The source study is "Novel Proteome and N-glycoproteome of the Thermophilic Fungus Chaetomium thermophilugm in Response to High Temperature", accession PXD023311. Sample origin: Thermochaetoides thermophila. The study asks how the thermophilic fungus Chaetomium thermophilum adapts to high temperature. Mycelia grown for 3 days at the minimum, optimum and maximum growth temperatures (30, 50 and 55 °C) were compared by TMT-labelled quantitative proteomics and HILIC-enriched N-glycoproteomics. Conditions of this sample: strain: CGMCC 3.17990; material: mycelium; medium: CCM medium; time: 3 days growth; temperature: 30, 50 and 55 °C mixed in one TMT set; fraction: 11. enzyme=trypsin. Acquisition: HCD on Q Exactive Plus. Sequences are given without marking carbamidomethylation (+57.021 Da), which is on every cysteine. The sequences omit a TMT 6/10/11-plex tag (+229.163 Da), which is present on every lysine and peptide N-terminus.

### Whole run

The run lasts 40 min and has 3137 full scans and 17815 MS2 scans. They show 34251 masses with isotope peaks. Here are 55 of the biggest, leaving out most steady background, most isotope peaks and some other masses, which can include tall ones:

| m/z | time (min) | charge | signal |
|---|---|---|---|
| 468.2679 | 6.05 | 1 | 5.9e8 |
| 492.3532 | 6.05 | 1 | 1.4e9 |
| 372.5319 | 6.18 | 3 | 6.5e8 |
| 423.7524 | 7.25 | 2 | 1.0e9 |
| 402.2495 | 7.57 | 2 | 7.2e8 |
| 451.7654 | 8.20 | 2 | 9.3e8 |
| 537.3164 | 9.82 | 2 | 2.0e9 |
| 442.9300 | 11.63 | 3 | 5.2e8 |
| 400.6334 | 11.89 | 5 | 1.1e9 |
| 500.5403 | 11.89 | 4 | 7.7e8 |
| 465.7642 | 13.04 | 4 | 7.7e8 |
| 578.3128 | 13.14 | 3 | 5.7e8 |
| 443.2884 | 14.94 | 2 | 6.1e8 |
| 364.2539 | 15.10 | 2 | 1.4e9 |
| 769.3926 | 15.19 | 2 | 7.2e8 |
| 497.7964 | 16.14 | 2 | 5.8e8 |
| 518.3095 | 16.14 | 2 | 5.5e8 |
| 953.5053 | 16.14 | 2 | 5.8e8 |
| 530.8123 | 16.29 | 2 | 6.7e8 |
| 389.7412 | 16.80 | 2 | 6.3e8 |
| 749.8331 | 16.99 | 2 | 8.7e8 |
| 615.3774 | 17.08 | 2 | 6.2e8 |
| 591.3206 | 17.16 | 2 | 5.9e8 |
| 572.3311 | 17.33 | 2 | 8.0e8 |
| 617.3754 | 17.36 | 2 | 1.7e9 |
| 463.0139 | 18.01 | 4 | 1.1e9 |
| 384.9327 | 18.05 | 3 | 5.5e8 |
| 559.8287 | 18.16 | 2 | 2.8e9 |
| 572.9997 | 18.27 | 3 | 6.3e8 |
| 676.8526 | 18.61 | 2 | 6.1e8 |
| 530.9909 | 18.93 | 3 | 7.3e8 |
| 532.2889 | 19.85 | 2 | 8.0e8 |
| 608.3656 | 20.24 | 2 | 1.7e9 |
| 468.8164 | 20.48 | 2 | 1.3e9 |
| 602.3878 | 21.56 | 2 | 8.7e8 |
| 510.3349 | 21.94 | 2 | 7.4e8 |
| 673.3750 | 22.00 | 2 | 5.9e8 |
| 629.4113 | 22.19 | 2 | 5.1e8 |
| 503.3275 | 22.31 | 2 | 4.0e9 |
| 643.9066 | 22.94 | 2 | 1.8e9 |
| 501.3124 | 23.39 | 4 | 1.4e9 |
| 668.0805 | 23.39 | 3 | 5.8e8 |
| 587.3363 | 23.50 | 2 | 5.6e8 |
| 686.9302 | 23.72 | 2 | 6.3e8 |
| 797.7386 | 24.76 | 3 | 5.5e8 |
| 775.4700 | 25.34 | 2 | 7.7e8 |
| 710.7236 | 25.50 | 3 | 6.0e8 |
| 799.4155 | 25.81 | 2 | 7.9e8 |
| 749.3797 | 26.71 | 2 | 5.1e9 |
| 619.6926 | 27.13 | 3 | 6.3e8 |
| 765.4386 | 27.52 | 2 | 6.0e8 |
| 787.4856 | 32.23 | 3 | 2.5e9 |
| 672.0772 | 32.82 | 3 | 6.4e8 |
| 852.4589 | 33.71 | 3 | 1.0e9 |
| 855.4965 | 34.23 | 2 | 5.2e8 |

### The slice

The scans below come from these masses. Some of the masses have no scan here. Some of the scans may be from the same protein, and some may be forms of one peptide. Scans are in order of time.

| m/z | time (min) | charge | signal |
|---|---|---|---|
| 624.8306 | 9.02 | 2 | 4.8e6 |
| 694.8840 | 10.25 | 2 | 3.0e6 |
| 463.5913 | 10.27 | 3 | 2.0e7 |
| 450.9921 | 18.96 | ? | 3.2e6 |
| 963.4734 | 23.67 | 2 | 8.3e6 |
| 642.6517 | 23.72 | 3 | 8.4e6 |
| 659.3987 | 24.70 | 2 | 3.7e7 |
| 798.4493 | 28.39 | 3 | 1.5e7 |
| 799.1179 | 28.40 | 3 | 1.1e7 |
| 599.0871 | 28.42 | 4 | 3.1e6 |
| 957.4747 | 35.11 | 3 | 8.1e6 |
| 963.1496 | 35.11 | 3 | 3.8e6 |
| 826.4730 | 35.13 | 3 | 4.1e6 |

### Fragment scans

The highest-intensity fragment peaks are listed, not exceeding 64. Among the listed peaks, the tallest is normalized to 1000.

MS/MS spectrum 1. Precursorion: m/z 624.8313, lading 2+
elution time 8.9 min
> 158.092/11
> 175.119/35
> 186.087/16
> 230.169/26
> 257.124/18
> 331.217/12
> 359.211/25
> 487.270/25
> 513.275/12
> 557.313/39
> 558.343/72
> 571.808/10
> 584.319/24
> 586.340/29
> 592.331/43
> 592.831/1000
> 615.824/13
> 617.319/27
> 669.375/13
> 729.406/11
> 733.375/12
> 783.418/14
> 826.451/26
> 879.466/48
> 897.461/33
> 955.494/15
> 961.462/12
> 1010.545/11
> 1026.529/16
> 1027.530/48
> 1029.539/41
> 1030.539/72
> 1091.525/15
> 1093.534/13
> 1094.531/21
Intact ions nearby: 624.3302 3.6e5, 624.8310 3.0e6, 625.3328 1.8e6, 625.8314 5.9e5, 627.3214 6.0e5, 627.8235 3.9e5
Proposed peptide: EQVM[Oxidation]NNIR (prob. 90%)
Source protein: RRM domain-containing protein (CTHT_0048550, G0SB16, Chaetomium thermophilum)
Explained peaks: 158.092 -> y1-NH3; 175.119 -> y1; 230.169 -> whole tag; 331.217 -> a1; 359.211 -> b1; 487.270 -> b2; 558.343 -> a3; 586.340 -> b3; 592.831 -> parent-CH4SO++; 615.824 -> parent-H2O++; 669.375 -> b4-CH4SO; 733.375 -> b4; 783.418 -> b5-CH4SO; 826.451 -> y7-CH4SO; 897.461 -> b6-CH4SO; 961.462 -> b6; 1010.545 -> b7-CH4SO

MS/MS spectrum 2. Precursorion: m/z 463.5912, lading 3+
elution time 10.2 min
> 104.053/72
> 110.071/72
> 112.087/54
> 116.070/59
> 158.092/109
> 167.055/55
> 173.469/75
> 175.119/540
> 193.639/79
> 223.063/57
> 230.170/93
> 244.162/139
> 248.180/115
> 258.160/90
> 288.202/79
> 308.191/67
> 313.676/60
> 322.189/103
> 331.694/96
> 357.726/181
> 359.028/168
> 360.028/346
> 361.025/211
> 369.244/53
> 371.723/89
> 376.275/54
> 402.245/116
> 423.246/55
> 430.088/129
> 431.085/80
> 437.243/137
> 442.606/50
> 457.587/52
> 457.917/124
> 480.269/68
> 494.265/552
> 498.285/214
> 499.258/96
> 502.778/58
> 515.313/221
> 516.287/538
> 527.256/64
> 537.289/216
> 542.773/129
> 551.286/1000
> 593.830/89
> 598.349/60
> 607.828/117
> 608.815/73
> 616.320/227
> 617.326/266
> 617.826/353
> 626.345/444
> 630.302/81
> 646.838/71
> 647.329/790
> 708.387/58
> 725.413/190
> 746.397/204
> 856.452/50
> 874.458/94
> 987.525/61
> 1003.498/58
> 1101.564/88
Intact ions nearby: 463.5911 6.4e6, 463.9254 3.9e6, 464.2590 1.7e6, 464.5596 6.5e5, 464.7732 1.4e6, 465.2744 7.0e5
Proposed peptide: REQVMNNIR (prob. 99%)
Source protein: RRM domain-containing protein (CTHT_0048550, G0SB16, Chaetomium thermophilum)
Explained peaks: 104.053 -> Imm-M; 112.087 -> Imm-R-NH3; 158.092 -> y1-NH3; 175.119 -> y1; 193.639 -> b1++; 230.170 -> whole tag; 258.160 -> b2++; 288.202 -> y2; 313.676 -> b3-NH3++; 322.189 -> b3++; 371.723 -> b4++; 402.245 -> y3; 437.243 -> b5++; 457.587 -> parent-H2O+++; 457.917 -> parent-NH3+++; 494.265 -> b6++; 498.285 -> b2-NH3; 499.258 -> y4-NH3; 515.313 -> b2; 516.287 -> y4; 542.773 -> b7-NH3++; 551.286 -> b7++; 607.828 -> b8++; 626.345 -> b3-NH3; 630.302 -> y5-NH3; 647.329 -> y5; 725.413 -> b4-NH3; 746.397 -> y6; 856.452 -> b5-NH3; 874.458 -> y7; 987.525 -> b6; 1003.498 -> y8; 1101.564 -> b7

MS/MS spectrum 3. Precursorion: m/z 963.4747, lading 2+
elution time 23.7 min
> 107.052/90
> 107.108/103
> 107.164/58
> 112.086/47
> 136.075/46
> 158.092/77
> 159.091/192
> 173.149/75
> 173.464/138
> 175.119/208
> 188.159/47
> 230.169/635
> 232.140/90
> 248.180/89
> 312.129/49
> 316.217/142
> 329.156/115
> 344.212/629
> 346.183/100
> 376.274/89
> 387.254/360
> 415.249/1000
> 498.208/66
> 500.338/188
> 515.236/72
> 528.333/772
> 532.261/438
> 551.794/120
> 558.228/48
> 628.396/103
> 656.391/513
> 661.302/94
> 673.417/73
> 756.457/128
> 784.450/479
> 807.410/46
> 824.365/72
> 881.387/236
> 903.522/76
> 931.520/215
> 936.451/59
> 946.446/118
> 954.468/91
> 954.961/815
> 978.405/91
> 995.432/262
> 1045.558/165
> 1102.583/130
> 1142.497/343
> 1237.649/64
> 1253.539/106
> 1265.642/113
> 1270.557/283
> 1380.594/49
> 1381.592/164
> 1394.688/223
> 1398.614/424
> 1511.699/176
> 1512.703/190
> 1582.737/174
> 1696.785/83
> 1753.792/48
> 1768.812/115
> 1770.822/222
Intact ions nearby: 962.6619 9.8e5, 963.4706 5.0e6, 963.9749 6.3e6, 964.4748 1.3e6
Proposed peptide: NAIQQFNGYEWNGR (prob. 99%)
Source protein: RRM domain-containing protein (CTHT_0048550, G0SB16, Chaetomium thermophilum)
Explained peaks: 112.086 -> Imm-R-NH3; 136.075 -> Imm-Y; 158.092 -> y1-NH3; 159.091 -> Imm-W; 175.119 -> y1; 230.169 -> whole tag; 232.140 -> y2; 316.217 -> a1; 329.156 -> y3-NH3; 344.212 -> b1; 346.183 -> y3; 387.254 -> a2; 415.249 -> b2; 500.338 -> a3; 515.236 -> y4-NH3; 528.333 -> b3; 532.261 -> y4; 628.396 -> a4; 656.391 -> b4; 661.302 -> y5; 756.457 -> a5; 784.450 -> b5; 824.365 -> y6; 881.387 -> y7; 903.522 -> a6; 931.520 -> b6; 954.468 -> parent-H2O++; 954.961 -> parent-NH3++; 978.405 -> y8-NH3; 995.432 -> y8; 1045.558 -> b7; 1102.583 -> b8; 1142.497 -> y9; 1237.649 -> a9; 1253.539 -> y10-NH3; 1265.642 -> b9; 1270.557 -> y10; 1380.594 -> y11-H2O; 1381.592 -> y11-NH3; 1394.688 -> b10; 1398.614 -> y11; 1511.699 -> y12; 1512.703 -> y12 isotope; 1582.737 -> y13

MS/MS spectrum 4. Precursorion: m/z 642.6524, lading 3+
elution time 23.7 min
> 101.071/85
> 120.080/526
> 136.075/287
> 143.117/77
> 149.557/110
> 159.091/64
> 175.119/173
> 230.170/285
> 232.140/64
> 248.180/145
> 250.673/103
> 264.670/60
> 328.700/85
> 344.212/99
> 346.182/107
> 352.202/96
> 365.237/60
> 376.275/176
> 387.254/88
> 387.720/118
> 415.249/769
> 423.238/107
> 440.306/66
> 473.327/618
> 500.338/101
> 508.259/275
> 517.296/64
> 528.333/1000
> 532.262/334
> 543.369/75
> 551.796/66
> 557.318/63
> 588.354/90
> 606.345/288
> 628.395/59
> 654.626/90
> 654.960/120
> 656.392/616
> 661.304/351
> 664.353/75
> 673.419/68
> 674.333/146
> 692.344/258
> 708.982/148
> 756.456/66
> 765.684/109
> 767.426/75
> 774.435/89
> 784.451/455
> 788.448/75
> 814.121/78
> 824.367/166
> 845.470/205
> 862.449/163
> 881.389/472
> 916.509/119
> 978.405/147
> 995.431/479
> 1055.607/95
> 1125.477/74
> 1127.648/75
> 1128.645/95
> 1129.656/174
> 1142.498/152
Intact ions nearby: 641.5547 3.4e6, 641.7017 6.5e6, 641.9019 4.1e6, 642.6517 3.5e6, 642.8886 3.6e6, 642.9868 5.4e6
The same neutral mass as scan 3, at another charge and at about the same time. The peaks in common include that scan's y2, y3, y4, y5, y6, y7, y8 and y9.
Proposed peptide: NAIQQFNGYEWNGR (prob. 99%)
Source protein: RRM domain-containing protein (CTHT_0048550, G0SB16, Chaetomium thermophilum)
Explained peaks: 101.071 -> Imm-Q; 120.080 -> Imm-F; 136.075 -> Imm-Y; 159.091 -> Imm-W; 175.119 -> y1; 230.170 -> whole tag; 232.140 -> y2; 344.212 -> b1; 346.182 -> y3; 387.254 -> a2; 415.249 -> b2; 500.338 -> a3; 528.333 -> b3; 532.262 -> y4; 628.395 -> a4; 656.392 -> b4; 661.304 -> y5; 756.456 -> a5; 767.426 -> b5-NH3; 784.451 -> b5; 824.367 -> y6; 881.389 -> y7; 978.405 -> y8-NH3; 995.431 -> y8; 1125.477 -> y9-NH3; 1142.498 -> y9

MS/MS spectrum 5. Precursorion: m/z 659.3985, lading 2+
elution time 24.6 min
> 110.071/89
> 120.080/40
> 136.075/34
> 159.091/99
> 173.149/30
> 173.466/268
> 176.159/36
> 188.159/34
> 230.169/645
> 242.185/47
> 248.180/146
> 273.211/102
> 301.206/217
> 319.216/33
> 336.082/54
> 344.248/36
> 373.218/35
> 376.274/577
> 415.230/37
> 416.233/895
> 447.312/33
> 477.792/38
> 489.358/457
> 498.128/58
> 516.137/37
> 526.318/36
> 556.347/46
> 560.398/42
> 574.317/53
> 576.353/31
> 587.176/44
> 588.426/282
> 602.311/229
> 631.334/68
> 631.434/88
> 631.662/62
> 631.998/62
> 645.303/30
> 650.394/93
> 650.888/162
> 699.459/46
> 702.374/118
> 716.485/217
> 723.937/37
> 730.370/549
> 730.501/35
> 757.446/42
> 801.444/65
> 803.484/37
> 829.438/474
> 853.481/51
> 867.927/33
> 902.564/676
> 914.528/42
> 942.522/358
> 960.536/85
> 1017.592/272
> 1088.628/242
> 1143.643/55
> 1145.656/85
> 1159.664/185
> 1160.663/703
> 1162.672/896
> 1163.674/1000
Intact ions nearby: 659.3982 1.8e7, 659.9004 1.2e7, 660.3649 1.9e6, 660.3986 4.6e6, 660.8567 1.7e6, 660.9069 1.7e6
Proposed peptide: ADWQVLK (prob. 99%)
Source protein: Protein transport protein SEC31 (CTHT_0002660, G0RZE3, Chaetomium thermophilum)
Explained peaks: 159.091 -> Imm-W; 230.169 -> whole tag; 273.211 -> a1; 301.206 -> b1; 376.274 -> y1; 416.233 -> b2; 489.358 -> y2; 574.317 -> a3; 588.426 -> y3; 602.311 -> b3; 650.394 -> parent-H2O++; 650.888 -> parent-NH3++; 699.459 -> y4-NH3; 702.374 -> a4; 716.485 -> y4; 730.370 -> b4; 801.444 -> a5; 829.438 -> b5; 902.564 -> y5; 914.528 -> a6; 942.522 -> b6; 1017.592 -> y6

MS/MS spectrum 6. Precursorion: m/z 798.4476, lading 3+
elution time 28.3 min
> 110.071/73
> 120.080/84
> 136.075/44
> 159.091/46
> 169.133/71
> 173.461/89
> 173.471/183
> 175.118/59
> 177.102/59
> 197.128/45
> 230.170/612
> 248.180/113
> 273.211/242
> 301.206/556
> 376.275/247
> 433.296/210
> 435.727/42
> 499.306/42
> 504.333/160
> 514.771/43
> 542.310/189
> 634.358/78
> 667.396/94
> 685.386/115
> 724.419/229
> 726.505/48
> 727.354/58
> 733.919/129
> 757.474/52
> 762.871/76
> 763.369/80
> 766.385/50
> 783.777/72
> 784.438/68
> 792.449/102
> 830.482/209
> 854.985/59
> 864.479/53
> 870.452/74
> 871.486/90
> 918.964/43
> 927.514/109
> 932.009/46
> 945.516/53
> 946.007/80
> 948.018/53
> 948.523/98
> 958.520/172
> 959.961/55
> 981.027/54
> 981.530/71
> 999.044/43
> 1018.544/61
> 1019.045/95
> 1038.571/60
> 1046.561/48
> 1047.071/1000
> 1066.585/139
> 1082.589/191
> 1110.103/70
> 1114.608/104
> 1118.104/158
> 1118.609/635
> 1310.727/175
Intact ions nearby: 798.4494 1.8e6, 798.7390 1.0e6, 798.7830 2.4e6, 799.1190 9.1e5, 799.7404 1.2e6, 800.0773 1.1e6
Proposed peptide: APTWLERPVGVSFGYAGK (prob. 99%)
Source protein: Protein transport protein SEC31 (CTHT_0002660, G0RZE3, Chaetomium thermophilum)
Explained peaks: 120.080 -> Imm-F; 136.075 -> Imm-Y; 159.091 -> Imm-W; 169.133 -> int. PV-CO; 197.128 -> int. PV; 230.170 -> whole tag; 273.211 -> a1; 301.206 -> b1; 376.275 -> y1; 433.296 -> y2; 499.306 -> b3; 504.333 -> y3; 542.310 -> b7++; 667.396 -> y4; 685.386 -> b4; 724.419 -> y5; 733.919 -> y12++; 792.449 -> parent-H2O+++; 854.985 -> y14++; 871.486 -> y6; 927.514 -> b6; 945.516 -> b15++; 948.018 -> y15++; 948.523 -> y15++ isotope; 958.520 -> y7; 981.027 -> b16++; 981.530 -> b16++ isotope; 1047.071 -> y17++; 1066.585 -> b7-NH3; 1114.608 -> y9; 1310.727 -> y11

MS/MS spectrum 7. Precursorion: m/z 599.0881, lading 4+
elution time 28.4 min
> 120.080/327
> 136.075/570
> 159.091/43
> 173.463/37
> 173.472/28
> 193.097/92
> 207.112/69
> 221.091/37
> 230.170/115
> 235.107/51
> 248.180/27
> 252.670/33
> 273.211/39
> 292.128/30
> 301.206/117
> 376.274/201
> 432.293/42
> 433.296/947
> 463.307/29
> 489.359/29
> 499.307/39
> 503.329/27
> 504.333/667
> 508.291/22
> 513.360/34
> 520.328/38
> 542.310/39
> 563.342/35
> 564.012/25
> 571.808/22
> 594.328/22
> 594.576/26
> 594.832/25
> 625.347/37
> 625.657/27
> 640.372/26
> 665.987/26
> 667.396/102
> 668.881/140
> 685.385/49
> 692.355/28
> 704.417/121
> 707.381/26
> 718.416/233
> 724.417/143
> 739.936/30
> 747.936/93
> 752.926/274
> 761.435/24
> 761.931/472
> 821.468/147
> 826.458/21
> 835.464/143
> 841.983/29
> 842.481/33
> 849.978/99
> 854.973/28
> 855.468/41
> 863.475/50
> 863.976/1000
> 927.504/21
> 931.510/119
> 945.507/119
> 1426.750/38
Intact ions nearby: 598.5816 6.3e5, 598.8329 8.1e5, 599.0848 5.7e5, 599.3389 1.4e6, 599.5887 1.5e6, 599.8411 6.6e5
The same neutral mass as scan 6, at another charge and at about the same time. The peaks in common include that scan's b7++, b15++, y1, y2, y3, y4, y5 and y14++.
Proposed peptide: APTWLERPVGVSFGYAGK (prob. 99%)
Source protein: Protein transport protein SEC31 (CTHT_0002660, G0RZE3, Chaetomium thermophilum)
Explained peaks: 120.080 -> Imm-F; 136.075 -> Imm-Y; 159.091 -> Imm-W; 193.097 -> int. GY-CO; 207.112 -> int. SF-CO; 221.091 -> int. GY; 230.170 -> whole tag; 235.107 -> int. SF; 252.670 -> y3++; 273.211 -> a1; 292.128 -> int. SFG; 301.206 -> b1; 376.274 -> y1; 433.296 -> y2; 499.307 -> b3; 504.333 -> y3; 542.310 -> b7++; 594.832 -> parent-NH3++++; 640.372 -> b9++; 667.396 -> y4; 668.881 -> b10++; 685.385 -> b4; 718.416 -> b11++; 724.417 -> y5; 752.926 -> b12-H2O++; 761.931 -> b12++; 826.458 -> b13-H2O++; 835.464 -> b13++; 854.973 -> y14++; 855.468 -> b14-NH3++; 863.976 -> b14++; 927.504 -> b6; 945.507 -> b15++

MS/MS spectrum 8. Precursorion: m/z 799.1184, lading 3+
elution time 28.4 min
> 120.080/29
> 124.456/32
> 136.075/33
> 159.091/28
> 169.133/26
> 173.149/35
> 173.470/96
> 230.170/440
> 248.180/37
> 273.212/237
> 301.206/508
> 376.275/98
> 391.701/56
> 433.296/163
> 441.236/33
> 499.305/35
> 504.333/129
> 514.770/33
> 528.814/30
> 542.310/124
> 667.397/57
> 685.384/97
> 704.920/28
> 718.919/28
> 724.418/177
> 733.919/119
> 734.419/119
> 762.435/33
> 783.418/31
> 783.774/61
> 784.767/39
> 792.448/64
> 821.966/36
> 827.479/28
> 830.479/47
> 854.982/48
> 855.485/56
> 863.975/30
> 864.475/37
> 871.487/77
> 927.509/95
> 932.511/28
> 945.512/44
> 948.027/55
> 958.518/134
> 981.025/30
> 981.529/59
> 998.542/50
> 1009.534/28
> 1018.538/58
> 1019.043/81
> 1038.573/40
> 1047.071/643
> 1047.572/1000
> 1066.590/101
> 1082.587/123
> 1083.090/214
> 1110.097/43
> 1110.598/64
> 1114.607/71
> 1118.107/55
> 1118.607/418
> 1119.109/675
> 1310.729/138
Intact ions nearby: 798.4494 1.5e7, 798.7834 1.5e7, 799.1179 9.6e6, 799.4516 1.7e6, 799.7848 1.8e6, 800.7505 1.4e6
Proposed peptide: APTWLERPVGVSFGYAGK via the M+2 peak (prob. 99%)
Source protein: Protein transport protein SEC31 (CTHT_0002660, G0RZE3, Chaetomium thermophilum)
Explained peaks: 120.080 -> Imm-F; 136.075 -> Imm-Y; 159.091 -> Imm-W; 230.170 -> whole tag; 273.212 -> a1; 301.206 -> b1; 376.275 -> y1; 433.296 -> y2; 499.305 -> b3; 504.333 -> y3; 542.310 -> b7++; 667.397 -> y4; 685.384 -> b4; 724.418 -> y5; 733.919 -> y12++; 734.419 -> y12++ isotope; 783.418 -> int. PTWLER; 792.448 -> parent-H2O+++; 854.982 -> y14++; 855.485 -> y14++ isotope; 863.975 -> b14++; 864.475 -> b14++ isotope; 871.487 -> y6; 927.509 -> b6; 945.512 -> b15++; 948.027 -> y15++; 958.518 -> y7; 981.025 -> b16++; 981.529 -> b16++ isotope; 998.542 -> y16++; 1009.534 -> b17++; 1047.071 -> y17++; 1047.572 -> y17++ isotope; 1066.590 -> b7-NH3; 1114.607 -> y9; 1310.729 -> y11

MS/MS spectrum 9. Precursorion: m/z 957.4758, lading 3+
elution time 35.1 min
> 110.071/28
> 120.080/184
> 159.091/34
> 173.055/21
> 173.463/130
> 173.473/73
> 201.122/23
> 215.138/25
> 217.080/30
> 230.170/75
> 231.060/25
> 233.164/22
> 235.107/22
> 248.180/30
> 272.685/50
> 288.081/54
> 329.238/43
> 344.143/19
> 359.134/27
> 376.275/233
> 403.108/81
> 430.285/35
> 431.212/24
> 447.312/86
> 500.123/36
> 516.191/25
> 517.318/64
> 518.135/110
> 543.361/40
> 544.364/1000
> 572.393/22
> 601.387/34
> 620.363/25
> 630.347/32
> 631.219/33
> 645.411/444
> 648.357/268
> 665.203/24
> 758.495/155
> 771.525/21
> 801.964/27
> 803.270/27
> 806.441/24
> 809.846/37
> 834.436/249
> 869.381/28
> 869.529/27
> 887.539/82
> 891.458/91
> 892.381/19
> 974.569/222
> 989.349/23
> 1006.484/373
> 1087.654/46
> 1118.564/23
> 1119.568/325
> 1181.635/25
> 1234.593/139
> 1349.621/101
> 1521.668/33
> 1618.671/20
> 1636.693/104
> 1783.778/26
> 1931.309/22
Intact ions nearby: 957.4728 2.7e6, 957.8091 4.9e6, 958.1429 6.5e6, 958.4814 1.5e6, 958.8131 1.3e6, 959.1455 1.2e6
Proposed peptide: VTSMWGDIDDGDDFLSELTPAK (prob. 99%)
Source protein: Protein transport protein SEC31 (CTHT_0002660, G0RZE3, Chaetomium thermophilum)
Explained peaks: 120.080 -> Imm-F; 159.091 -> Imm-W; 173.055 -> int. GD; 201.122 -> int. LS; 215.138 -> int. LT; 217.080 -> int. SE; 230.170 -> whole tag; 231.060 -> int. DD; 272.685 -> y3++; 288.081 -> int. DDG; 329.238 -> b1; 344.143 -> int. DID; 359.134 -> int. WGD; 376.275 -> y1; 403.108 -> int. DDGD; 430.285 -> b2; 431.212 -> int. SELT; 447.312 -> y2; 517.318 -> b3; 544.364 -> y3; 620.363 -> a4; 630.347 -> b4-H2O; 645.411 -> y4; 648.357 -> b4; 758.495 -> y5; 806.441 -> a5; 834.436 -> b5; 869.529 -> y6-H2O; 887.539 -> y6; 891.458 -> b6; 974.569 -> y7; 1006.484 -> b7; 1087.654 -> y8; 1119.568 -> b8; 1234.593 -> b9; 1349.621 -> b10; 1521.668 -> b12; 1636.693 -> b13; 1783.778 -> b14

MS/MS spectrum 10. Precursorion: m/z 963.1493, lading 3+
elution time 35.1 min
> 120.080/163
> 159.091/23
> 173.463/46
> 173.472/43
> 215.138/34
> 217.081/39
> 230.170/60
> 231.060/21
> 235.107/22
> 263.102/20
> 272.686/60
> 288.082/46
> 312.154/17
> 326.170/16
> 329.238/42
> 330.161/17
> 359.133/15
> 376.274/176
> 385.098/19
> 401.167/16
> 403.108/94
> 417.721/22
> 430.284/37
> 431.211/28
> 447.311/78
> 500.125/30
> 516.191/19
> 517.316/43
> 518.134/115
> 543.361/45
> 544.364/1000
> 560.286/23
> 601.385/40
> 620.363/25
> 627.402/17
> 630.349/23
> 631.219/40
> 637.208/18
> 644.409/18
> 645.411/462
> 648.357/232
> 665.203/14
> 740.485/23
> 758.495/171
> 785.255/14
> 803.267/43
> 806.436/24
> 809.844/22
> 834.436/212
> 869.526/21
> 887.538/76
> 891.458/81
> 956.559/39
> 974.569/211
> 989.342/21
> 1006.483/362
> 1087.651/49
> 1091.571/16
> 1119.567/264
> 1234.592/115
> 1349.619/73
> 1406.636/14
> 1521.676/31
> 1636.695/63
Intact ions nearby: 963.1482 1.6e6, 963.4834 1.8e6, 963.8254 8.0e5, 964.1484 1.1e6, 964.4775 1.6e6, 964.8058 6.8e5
Proposed peptide: VTSMW[Oxidation]GDIDDGDDFLSELTPAK via the M+1 peak (prob. 85%); or anything else (prob. 15%)
Source protein: Protein transport protein SEC31 (CTHT_0002660, G0RZE3, Chaetomium thermophilum)
Explained peaks: 120.080 -> Imm-F; 159.091 -> Imm-W; 215.138 -> int. LT; 217.081 -> int. SE; 230.170 -> whole tag; 231.060 -> int. DD; 235.107 -> int. DF-CO; 263.102 -> int. DF; 272.686 -> y3++; 288.082 -> int. DDG; 329.238 -> b1; 376.274 -> y1; 401.167 -> int. GDID; 403.108 -> int. DDGD; 430.284 -> b2; 431.211 -> int. SELT; 447.311 -> y2; 517.316 -> b3; 544.364 -> y3; 620.363 -> a4; 627.402 -> y4-H2O; 630.349 -> b4-H2O; 645.411 -> y4; 648.357 -> b4; 740.485 -> y5-H2O; 758.495 -> y5; 869.526 -> y6-H2O; 887.538 -> y6; 956.559 -> y7-H2O; 974.569 -> y7; 1087.651 -> y8

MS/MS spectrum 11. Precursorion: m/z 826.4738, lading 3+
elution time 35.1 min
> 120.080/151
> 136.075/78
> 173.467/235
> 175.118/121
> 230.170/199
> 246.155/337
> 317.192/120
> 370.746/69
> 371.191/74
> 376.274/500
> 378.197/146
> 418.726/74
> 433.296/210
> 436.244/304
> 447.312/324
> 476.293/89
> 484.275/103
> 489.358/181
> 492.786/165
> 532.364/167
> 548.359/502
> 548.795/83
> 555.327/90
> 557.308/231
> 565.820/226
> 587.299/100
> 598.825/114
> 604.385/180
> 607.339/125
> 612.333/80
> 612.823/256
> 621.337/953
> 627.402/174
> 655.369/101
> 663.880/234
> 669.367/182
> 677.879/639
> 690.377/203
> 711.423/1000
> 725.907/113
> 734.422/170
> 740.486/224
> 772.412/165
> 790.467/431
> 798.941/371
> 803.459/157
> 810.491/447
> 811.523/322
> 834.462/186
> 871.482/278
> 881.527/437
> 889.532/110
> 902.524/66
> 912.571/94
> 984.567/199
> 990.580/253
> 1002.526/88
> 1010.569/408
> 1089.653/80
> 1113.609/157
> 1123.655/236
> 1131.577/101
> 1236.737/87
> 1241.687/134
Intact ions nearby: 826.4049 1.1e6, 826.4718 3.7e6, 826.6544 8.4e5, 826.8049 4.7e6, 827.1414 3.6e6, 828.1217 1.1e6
Proposed peptide: VANILATGSAGGFVTVWDLK (prob. 99%)
Source protein: Protein transport protein SEC31 (CTHT_0002660, G0RZE3, Chaetomium thermophilum)
Explained peaks: 120.080 -> Imm-F; 230.170 -> whole tag; 376.274 -> y1; 489.358 -> y2; 604.385 -> y3; 627.402 -> b4; 655.369 -> y17+++; 740.486 -> b5; 790.467 -> y4; 811.523 -> b6; 889.532 -> y5; 912.571 -> b7; 990.580 -> y6; 1089.653 -> y7

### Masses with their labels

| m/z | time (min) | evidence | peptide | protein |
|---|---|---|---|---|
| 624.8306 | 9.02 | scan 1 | EQVM[Oxidation]NNIR | RRM domain-containing protein (G0SB16) |
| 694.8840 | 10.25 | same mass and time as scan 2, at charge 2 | REQVMNNIR | RRM domain-containing protein (G0SB16) |
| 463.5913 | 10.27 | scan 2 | REQVMNNIR | RRM domain-containing protein (G0SB16) |
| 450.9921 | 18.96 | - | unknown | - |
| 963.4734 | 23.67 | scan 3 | NAIQQFNGYEWNGR | RRM domain-containing protein (G0SB16) |
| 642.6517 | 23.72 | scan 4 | NAIQQFNGYEWNGR | RRM domain-containing protein (G0SB16) |
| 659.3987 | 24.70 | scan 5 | ADWQVLK | Protein transport protein SEC31 (G0RZE3) |
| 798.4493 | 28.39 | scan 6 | APTWLERPVGVSFGYAGK | Protein transport protein SEC31 (G0RZE3) |
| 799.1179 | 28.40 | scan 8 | APTWLERPVGVSFGYAGK via the M+2 peak | Protein transport protein SEC31 (G0RZE3) |
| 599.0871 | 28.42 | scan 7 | APTWLERPVGVSFGYAGK | Protein transport protein SEC31 (G0RZE3) |
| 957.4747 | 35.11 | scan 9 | VTSMWGDIDDGDDFLSELTPAK | Protein transport protein SEC31 (G0RZE3) |
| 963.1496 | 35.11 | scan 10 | VTSMW[Oxidation]GDIDDGDDFLSELTPAK via the M+1 peak | Protein transport protein SEC31 (G0RZE3) |
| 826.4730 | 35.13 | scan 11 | VANILATGSAGGFVTVWDLK | Protein transport protein SEC31 (G0RZE3) |

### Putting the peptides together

- Scans 1, 2, 3 and 4: 3 peptides of RRM domain-containing protein (CTHT_0048550, G0SB16, Chaetomium thermophilum). These scans cover residues 230-238 and 418-431 of its 614 residues.
- Scans 5, 6, 7, 8, 9, 10 and 11: 4 peptides of Protein transport protein SEC31 (CTHT_0002660, G0RZE3, Chaetomium thermophilum). These scans cover residues 176-195, 365-382, 446-452 and 509-530 of its 1235 residues.